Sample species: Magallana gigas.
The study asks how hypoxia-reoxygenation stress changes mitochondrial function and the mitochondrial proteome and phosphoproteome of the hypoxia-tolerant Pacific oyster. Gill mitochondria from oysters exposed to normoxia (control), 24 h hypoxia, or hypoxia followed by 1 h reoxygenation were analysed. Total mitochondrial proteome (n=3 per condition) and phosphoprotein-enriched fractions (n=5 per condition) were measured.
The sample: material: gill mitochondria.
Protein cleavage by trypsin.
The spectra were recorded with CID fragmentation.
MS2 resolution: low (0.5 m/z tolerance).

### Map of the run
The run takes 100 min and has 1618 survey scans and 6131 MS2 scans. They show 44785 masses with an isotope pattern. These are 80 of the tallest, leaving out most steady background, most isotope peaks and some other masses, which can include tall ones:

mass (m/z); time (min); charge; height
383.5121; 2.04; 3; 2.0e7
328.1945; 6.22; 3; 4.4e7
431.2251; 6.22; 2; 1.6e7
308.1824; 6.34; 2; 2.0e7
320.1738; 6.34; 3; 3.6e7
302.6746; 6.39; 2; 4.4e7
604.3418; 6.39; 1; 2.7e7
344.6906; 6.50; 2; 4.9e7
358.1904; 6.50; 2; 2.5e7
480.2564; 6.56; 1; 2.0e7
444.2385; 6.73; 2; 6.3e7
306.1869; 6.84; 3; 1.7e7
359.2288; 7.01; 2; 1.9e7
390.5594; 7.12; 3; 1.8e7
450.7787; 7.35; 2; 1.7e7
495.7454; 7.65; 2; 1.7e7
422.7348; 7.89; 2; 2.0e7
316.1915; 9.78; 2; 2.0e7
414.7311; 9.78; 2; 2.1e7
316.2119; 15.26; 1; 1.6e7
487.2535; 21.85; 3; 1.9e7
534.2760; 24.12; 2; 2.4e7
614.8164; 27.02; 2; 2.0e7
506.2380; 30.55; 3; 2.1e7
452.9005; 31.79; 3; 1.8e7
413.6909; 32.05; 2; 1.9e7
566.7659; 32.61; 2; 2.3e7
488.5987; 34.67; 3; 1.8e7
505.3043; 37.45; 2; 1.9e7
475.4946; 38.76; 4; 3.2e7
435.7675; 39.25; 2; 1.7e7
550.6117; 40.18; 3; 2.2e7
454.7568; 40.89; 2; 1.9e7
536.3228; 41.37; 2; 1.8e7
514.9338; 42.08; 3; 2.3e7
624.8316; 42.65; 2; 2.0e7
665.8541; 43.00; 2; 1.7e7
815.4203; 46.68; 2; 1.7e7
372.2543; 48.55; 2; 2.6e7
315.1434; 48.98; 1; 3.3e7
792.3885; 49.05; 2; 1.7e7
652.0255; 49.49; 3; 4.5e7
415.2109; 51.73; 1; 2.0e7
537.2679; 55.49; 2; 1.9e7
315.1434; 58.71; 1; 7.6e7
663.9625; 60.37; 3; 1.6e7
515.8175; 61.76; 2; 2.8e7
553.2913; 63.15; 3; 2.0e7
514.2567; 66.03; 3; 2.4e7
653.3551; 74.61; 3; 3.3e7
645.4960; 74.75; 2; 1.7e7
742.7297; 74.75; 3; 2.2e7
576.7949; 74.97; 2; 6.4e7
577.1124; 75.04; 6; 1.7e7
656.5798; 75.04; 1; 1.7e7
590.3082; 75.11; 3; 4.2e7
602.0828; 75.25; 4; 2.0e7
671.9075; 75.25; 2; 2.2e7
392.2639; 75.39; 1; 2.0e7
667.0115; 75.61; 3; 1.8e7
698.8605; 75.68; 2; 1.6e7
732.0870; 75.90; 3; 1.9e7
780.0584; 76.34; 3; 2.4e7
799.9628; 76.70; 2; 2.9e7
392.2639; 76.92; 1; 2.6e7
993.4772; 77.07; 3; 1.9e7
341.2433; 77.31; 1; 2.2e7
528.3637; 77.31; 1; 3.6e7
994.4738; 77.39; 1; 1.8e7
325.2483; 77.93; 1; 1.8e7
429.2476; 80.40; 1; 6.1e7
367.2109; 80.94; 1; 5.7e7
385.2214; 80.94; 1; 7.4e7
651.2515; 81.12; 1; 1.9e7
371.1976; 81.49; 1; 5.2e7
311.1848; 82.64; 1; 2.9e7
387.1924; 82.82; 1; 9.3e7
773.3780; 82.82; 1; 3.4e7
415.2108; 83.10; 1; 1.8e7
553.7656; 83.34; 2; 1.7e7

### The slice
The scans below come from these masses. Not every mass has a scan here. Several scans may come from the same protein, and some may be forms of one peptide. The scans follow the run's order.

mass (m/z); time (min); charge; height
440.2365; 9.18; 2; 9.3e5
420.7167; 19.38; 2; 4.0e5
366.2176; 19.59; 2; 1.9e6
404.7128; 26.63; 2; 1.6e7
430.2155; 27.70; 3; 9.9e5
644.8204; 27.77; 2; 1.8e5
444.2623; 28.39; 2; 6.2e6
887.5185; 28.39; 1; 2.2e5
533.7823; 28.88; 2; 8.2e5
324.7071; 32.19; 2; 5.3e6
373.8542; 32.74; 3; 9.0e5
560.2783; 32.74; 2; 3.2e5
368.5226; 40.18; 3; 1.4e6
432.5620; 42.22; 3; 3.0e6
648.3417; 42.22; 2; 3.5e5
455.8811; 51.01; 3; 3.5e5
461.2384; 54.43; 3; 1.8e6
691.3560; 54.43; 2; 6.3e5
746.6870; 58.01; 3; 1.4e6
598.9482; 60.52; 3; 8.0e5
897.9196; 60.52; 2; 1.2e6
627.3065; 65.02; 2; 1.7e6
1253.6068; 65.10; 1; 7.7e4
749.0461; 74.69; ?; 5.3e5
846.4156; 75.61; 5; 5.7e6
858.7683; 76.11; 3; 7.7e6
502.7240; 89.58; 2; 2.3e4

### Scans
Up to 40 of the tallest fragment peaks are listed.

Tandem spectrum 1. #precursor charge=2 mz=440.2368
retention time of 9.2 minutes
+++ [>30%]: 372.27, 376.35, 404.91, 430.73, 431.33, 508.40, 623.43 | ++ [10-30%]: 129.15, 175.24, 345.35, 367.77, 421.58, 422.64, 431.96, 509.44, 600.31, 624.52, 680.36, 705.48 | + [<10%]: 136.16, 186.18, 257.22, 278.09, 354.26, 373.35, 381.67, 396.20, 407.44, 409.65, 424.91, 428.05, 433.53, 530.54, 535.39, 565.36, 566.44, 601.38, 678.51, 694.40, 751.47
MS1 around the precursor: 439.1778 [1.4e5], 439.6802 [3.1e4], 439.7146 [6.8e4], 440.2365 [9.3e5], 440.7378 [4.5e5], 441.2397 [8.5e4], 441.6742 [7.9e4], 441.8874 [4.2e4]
Matches:
1. AGKDYGIR, 0.99
Fragment ions: 129.15 b2, 136.16 imm(Y), 175.24 y1, 257.22 b3, 345.35 y3, 354.26 b4-H2O, 372.27 b4, 373.35 b4 M+1, 376.35 y6 2+, 404.91 y7 2+, 431.33 precursor-H2O 2+, 508.40 y4, 509.44 y4 M+1, 535.39 b5, 623.43 y5, 624.52 y5 M+1, 705.48 b7, 751.47 y6

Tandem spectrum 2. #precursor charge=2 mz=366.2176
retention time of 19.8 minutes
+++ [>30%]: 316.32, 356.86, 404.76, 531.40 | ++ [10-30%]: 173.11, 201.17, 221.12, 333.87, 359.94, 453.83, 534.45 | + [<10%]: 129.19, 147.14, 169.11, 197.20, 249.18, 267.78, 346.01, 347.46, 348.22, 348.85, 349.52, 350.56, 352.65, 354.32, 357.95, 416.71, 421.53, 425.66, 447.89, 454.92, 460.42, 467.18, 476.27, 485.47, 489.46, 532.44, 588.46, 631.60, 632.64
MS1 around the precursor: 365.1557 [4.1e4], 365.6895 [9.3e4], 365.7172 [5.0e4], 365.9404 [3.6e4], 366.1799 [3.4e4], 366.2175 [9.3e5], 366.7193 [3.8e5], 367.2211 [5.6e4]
Matches: no peptide assigned

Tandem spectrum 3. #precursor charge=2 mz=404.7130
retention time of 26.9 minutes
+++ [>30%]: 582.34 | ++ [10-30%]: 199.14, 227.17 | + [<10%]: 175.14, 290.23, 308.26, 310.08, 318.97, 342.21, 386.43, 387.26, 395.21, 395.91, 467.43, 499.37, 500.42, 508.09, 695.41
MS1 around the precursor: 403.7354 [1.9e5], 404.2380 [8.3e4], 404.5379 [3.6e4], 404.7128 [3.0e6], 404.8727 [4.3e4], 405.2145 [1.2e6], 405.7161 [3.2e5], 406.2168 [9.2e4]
Matches: no peptide assigned

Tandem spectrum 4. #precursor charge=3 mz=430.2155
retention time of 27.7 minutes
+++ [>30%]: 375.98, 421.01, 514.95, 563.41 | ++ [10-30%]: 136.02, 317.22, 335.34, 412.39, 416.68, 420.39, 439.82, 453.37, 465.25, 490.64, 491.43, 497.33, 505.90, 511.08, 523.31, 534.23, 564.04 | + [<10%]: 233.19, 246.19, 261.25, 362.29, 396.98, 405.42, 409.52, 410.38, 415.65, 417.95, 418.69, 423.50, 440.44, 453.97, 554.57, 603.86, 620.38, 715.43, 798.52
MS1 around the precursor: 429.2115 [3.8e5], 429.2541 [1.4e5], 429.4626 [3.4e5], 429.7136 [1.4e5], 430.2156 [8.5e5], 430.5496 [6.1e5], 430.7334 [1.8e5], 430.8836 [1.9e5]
Matches:
1. YPVMETANVHK, 0.99
Fragment ions: 233.19 a2, 261.25 b2, 335.34 y6 2+, 375.98 y10 3+, 396.98 b7 2+, 453.97 b8 2+, 465.25 y8 2+, 497.33 y4, 514.95 y9 2+, 554.57 y10-H2O 2+, 563.41 y10 2+, 620.38 b5, 798.52 y7

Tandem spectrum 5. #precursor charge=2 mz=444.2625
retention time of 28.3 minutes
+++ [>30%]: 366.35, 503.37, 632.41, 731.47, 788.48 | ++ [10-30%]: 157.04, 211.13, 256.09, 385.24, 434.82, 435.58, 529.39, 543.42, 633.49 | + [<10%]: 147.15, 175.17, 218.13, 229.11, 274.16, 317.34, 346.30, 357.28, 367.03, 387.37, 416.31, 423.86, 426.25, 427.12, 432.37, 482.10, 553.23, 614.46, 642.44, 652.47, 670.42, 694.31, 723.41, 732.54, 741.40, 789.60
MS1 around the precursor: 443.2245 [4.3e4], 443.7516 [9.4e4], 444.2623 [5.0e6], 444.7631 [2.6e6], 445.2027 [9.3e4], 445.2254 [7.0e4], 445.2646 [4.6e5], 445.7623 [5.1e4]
Matches:
1. VGVESVVAK, 0.99
Fragment ions: 147.15 y1, 157.04 b2, 218.13 y2, 256.09 b3, 317.34 y3, 357.28 a4 or y7-H2O 2+, 366.35 y7 2+, 385.24 b4, 416.31 y4, 435.58 precursor-H2O 2+, 503.37 y5, 614.46 y6-H2O, 632.41 y6, 633.49 y6 M+1, 642.44 a7, 652.47 b7-H2O, 670.42 b7, 723.41 b8-H2O, 731.47 y7, 732.54 y7 M+1, 741.40 b8, 788.48 y8, 789.60 y8 M+1

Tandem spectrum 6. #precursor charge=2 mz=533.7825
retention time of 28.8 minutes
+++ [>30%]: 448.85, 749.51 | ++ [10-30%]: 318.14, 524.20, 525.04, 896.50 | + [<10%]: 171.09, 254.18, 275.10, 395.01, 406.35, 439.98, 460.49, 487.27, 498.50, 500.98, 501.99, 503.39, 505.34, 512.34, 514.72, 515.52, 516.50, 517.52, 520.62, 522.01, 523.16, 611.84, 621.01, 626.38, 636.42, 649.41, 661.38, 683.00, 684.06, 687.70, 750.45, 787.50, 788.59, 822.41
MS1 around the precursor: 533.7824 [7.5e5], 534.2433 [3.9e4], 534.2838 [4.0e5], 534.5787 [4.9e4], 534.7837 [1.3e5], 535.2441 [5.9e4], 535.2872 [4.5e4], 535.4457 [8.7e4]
Matches:
1. AVM[+15.9949]PFVSTAK, 0.99
Fragment ions: 171.09 b2, 318.14 b3, 406.35 y4, 448.85 y8 2+, 487.27 y5-H2O, 498.50 y9 2+, 505.34 y5, 661.38 b6, 749.51 y7, 750.45 y7 M+1, 896.50 y8

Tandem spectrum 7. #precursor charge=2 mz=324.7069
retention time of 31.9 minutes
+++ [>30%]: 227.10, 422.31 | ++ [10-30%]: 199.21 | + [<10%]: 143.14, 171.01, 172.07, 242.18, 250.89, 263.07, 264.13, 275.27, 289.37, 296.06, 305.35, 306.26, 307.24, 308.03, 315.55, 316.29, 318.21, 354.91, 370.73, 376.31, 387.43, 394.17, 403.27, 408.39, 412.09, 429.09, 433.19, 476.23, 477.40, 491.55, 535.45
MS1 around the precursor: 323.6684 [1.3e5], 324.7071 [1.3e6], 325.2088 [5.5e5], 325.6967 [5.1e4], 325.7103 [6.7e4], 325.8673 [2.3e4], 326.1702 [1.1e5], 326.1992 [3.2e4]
Matches: no confident match

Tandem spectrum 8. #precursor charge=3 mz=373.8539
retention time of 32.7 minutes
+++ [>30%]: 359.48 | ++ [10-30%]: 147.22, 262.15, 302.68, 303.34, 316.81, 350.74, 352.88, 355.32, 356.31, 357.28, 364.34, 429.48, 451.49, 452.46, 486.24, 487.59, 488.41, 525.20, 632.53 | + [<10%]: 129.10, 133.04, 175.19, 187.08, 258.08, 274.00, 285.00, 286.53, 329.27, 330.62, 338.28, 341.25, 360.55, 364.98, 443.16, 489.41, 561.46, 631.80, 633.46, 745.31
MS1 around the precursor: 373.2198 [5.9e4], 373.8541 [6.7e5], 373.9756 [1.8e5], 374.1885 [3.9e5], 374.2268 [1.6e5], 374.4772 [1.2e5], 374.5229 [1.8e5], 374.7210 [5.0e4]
Matches:
1. AM[+15.9949]HEFILDK, 0.99
Fragment ions: 129.10 y1-H2O, 147.22 y1, 262.15 y2, 316.81 b5 2+, 338.28 b3-H2O, 364.34 b6-H2O 2+, 451.49 y7 2+, 487.59 b8 2+, 488.41 y4, 489.41 y4 M+1, 525.20 y8 2+, 632.53 b5, 633.46 b5 M+1, 745.31 b6

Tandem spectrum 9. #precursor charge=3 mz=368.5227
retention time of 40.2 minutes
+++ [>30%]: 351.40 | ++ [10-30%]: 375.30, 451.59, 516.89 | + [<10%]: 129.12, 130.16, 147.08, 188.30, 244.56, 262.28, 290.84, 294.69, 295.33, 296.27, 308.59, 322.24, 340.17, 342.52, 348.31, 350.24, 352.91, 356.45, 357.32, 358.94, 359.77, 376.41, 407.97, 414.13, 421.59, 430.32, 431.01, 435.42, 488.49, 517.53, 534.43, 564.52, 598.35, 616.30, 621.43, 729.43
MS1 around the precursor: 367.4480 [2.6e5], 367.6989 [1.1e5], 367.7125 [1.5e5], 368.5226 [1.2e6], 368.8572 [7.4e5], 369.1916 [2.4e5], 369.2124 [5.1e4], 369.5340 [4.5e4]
Compared with scan 8, this peptide measures about 15.99 Da lighter. Shared peaks include scan 8's y2, y4 and y7 2+. Moved by the same mass, divided by the ion's charge: scan 8's b5 to 616.30, b6 to 729.43, y8 2+ to 516.89.
Matches:
1. AMHEFILDK, 0.99
Fragment ions: 188.30 y3 2+, 262.28 y2, 322.24 b3-H2O, 340.17 b3, 375.30 y3, 376.41 y3 M+1, 451.59 y7 2+, 488.49 y4, 516.89 y8 2+, 598.35 b5-H2O, 616.30 b5, 729.43 b6

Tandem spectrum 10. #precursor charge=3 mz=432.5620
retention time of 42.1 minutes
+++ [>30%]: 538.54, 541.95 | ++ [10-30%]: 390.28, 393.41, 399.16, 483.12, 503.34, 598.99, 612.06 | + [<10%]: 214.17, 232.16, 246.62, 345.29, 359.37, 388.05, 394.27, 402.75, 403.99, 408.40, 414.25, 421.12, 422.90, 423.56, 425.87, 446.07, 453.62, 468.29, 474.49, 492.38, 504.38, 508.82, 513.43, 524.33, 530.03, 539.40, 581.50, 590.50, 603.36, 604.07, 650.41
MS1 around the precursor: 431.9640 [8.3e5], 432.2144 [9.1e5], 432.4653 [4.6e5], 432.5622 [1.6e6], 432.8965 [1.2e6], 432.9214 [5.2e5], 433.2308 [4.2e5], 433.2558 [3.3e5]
Matches:
1. VNFEKGEFIGR, 0.99
Fragment ions: 232.16 y2, 345.29 y3, 402.75 b7 2+, 468.29 y8 2+, 492.38 y4, 541.95 y9 2+, 598.99 y10 2+

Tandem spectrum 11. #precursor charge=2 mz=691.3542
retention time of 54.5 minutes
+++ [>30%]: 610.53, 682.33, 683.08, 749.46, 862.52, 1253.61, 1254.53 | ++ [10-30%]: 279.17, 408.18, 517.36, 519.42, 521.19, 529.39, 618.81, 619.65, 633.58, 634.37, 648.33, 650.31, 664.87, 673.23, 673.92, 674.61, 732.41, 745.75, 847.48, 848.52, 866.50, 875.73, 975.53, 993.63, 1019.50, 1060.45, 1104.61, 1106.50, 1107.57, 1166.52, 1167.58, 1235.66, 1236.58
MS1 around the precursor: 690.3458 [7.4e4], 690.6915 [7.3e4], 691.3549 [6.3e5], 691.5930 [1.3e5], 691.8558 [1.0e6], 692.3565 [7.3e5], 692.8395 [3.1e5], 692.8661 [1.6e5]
Matches:
1. KSFGDDVMLLEK, 0.99
Fragment ions: 517.36 b5-H2O, 633.58 y5, 650.31 b6, 682.33 precursor-H2O 2+, 732.41 y6, 749.46 b7, 847.48 y7, 862.52 b8-H2O, 975.53 b9-H2O, 993.63 b9, 1019.50 y9, 1106.50 b10, 1107.57 b10 M+1, 1166.52 y10, 1167.58 y10 M+1, 1235.66 b11, 1236.58 b11 M+1, 1253.61 y11, 1254.53 y11 M+1

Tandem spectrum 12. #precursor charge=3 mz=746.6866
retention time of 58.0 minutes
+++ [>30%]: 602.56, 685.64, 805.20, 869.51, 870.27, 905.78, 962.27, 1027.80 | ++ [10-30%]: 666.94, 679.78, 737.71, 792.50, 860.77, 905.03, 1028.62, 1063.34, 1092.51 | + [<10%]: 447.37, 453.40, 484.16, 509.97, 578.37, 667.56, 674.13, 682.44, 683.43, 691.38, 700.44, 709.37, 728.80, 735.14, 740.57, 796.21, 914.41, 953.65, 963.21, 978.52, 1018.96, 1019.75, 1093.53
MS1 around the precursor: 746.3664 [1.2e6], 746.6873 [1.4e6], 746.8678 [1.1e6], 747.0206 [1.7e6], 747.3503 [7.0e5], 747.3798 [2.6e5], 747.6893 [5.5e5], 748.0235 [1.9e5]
Matches:
1. IAMNAEEFEGQLESARTEGR, 0.99
Fragment ions: 453.40 y8 2+, 509.97 y9 2+, 602.56 y11 2+, 666.94 y12 2+, 685.64 y18 3+, 709.37 y19 3+, 740.57 y13 2+, 796.21 y14-H2O 2+, 805.20 y14 2+, 860.77 y15-H2O 2+, 869.51 y15 2+, 905.03 y16 2+, 905.78 y8, 962.27 y17 2+, 1027.80 y18 2+, 1063.34 y19 2+, 1092.51 b10, 1093.53 b10 M+1

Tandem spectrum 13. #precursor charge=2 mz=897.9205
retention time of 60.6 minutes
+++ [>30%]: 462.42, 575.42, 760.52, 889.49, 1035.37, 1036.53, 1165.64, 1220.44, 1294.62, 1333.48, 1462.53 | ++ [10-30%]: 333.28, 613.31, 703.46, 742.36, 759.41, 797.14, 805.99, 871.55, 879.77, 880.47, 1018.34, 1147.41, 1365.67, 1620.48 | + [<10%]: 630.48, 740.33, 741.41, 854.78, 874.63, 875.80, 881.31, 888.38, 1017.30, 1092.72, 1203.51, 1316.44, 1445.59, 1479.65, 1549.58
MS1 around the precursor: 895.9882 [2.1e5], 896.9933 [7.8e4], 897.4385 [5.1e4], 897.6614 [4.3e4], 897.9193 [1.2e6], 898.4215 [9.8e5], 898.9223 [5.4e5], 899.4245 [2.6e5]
Compared with scan 12, the neutral mass is about 443.21 Da lighter. Recurring here: scan 12's b10. Shifted by that mass, divided by the ion's charge: scan 12's y8 to 462.42 (y4 here), y17 2+ to 740.33 (y13 2+ here), y18 2+ to 805.99 (y14 2+ here).
Matches:
1. IAMNAEEFEGQLESAR, 0.99
Fragment ions: 333.28 y3, 462.42 y4, 575.42 y5, 613.31 b6-NH3, 630.48 b6, 703.46 y6, 740.33 y13 2+, 741.41 b7-H2O, 742.36 b7-NH3, 759.41 b7, 760.52 y7, 797.14 y14-H2O 2+, 805.99 y14 2+, 871.55 y8-H2O, 888.38 b8-H2O, 889.49 y8, 1017.30 b9-H2O, 1018.34 b9-NH3, 1035.37 b9, 1036.53 y9, 1092.72 b10, 1165.64 y10, 1203.51 b11-NH3, 1220.44 b11, 1294.62 y11, 1316.44 b12-NH3, 1333.48 b12, 1365.67 y12, 1445.59 b13-NH3, 1462.53 b13, 1479.65 y13, 1549.58 b14

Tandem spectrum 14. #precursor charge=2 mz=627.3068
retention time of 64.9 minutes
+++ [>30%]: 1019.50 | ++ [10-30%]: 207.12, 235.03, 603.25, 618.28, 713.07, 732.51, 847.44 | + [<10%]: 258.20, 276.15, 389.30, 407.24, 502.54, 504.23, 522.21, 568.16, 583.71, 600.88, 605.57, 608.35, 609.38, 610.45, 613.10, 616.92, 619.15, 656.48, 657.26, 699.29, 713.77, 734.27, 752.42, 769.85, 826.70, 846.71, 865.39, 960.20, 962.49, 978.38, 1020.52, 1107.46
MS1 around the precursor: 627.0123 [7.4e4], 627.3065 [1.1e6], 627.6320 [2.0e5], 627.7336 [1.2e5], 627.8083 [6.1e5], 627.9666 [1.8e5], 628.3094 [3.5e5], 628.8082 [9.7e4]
Against scan 11, the neutral mass is about 128.09 Da lighter. Recurring here: scan 11's y6, y7 and y9. Moved by the same mass: that scan's b6 to 522.21 (b5 here), b9 to 865.39 (b8 here), b10 to 978.38 (b9 here), b11 to 1107.46 (b10 here).
Matches:
1. SFGDDVMLLEK, 0.99
Fragment ions: 207.12 a2, 235.03 b2, 258.20 y2-H2O, 276.15 y2, 389.30 y3, 407.24 b4, 504.23 b5-H2O, 522.21 b5, 583.71 y10 2+, 603.25 b6-H2O, 618.28 precursor-H2O 2+, 732.51 y6, 734.27 b7-H2O, 752.42 b7, 847.44 y7, 865.39 b8, 962.49 y8, 978.38 b9, 1019.50 y9, 1020.52 y9 M+1, 1107.46 b10

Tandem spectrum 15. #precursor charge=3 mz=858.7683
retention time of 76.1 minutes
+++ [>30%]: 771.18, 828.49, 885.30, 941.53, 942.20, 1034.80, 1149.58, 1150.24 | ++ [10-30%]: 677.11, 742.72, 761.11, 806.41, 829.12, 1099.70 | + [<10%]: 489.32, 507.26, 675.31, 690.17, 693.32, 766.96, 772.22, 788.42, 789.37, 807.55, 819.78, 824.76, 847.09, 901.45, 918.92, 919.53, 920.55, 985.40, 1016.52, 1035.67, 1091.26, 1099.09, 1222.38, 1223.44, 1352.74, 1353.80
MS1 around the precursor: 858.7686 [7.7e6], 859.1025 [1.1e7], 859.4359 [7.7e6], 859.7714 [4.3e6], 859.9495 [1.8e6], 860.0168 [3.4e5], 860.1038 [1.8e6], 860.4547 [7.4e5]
Matches:
1. YLTEWIIDGMPSIDLSSHDILR, 0.90
Fragment ions: 507.26 b4, 675.31 b5-H2O, 677.11 y12 2+, 693.32 b5, 742.72 y13 2+, 771.18 y14 2+, 788.42 b6-H2O, 789.37 b6-H2O M+1, 806.41 b6, 807.55 b6 M+1, 828.49 y15 2+, 885.30 y16 2+, 901.45 b7-H2O, 919.53 b7, 920.55 b7 M+1, 941.53 y17 2+, 1016.52 b8-H2O, 1034.80 y18 2+, 1099.09 y19 2+, 1149.58 y20 2+, 1352.74 y12, 1353.80 y12 M+1

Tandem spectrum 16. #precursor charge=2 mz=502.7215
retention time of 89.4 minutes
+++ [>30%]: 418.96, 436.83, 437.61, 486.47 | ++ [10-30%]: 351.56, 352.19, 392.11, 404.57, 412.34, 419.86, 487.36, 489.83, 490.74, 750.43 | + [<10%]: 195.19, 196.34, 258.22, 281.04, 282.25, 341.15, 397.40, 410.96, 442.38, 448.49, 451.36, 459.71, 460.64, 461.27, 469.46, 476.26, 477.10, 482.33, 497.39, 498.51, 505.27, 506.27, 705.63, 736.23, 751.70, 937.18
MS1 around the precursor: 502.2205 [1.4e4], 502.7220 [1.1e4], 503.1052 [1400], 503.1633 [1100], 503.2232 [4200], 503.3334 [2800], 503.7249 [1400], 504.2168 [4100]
Matches: no peptide assigned

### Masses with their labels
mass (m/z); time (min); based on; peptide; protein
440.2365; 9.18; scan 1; AGKDYGIR; Pyruvate dehydrogenase phosphatase regulatory subunit, mitochondrial (A0A8W8K5Y5)
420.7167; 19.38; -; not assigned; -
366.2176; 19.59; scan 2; not assigned; -
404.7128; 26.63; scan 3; not assigned; -
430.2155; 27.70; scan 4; YPVMETANVHK; Pyruvate dehydrogenase phosphatase regulatory subunit, mitochondrial (A0A8W8K5Y5)
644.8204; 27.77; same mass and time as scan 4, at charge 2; YPVMETANVHK; Pyruvate dehydrogenase phosphatase regulatory subunit, mitochondrial (A0A8W8K5Y5)
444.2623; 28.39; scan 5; VGVESVVAK; Pyruvate dehydrogenase phosphatase regulatory subunit, mitochondrial (A0A8W8K5Y5)
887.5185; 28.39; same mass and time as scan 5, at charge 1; VGVESVVAK; Pyruvate dehydrogenase phosphatase regulatory subunit, mitochondrial (A0A8W8K5Y5)
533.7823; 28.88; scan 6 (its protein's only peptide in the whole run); AVM[+15.9949]PFVSTAK; Integrin beta-1 (K1QL04) (rests on one peptide)
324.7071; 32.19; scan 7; not assigned; -
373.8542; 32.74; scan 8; AM[+15.9949]HEFILDK; Pyruvate dehydrogenase phosphatase regulatory subunit, mitochondrial (A0A8W8K5Y5)
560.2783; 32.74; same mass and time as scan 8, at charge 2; AM[+15.9949]HEFILDK; Pyruvate dehydrogenase phosphatase regulatory subunit, mitochondrial (A0A8W8K5Y5)
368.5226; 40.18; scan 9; AMHEFILDK; Pyruvate dehydrogenase phosphatase regulatory subunit, mitochondrial (A0A8W8K5Y5)
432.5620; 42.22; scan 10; VNFEKGEFIGR; Pyruvate dehydrogenase phosphatase regulatory subunit, mitochondrial (A0A8W8K5Y5)
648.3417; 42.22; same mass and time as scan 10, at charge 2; VNFEKGEFIGR; Pyruvate dehydrogenase phosphatase regulatory subunit, mitochondrial (A0A8W8K5Y5)
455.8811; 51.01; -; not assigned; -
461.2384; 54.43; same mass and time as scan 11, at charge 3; KSFGDDVMLLEK; Methylcrotonoyl-CoA carboxylase subunit alpha, mitochondrial (K1RSA6)
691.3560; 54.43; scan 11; KSFGDDVMLLEK; Methylcrotonoyl-CoA carboxylase subunit alpha, mitochondrial (K1RSA6)
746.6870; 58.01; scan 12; IAMNAEEFEGQLESARTEGR; Methylcrotonoyl-CoA carboxylase subunit alpha, mitochondrial (K1RSA6)
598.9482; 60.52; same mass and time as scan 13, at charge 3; IAMNAEEFEGQLESAR; Methylcrotonoyl-CoA carboxylase subunit alpha, mitochondrial (K1RSA6)
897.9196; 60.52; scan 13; IAMNAEEFEGQLESAR; Methylcrotonoyl-CoA carboxylase subunit alpha, mitochondrial (K1RSA6)
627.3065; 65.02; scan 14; SFGDDVMLLEK; Methylcrotonoyl-CoA carboxylase subunit alpha, mitochondrial (K1RSA6)
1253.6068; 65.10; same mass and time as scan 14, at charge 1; SFGDDVMLLEK; Methylcrotonoyl-CoA carboxylase subunit alpha, mitochondrial (K1RSA6)
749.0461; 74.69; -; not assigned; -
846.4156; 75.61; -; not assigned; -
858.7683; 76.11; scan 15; YLTEWIIDGMPSIDLSSHDILR; Pyruvate dehydrogenase phosphatase regulatory subunit, mitochondrial (A0A8W8K5Y5)
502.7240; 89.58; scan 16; not assigned; -

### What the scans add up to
- Scans 1, 4, 5, 8, 9, 10 and 15: 6 peptides of Pyruvate dehydrogenase phosphatase regulatory subunit, mitochondrial (A0A8W8K5Y5, Magallana gigas). These scans cover residues 225-233, 358-368, 413-434, 715-722, 760-770 and 849-857 of its 896 residues.
- Scans 11, 12, 13 and 14: 4 peptides of Methylcrotonoyl-CoA carboxylase subunit alpha, mitochondrial (CGI_10023847, K1RSA6, Magallana gigas). These scans cover residues 958-989 of its 1467 residues.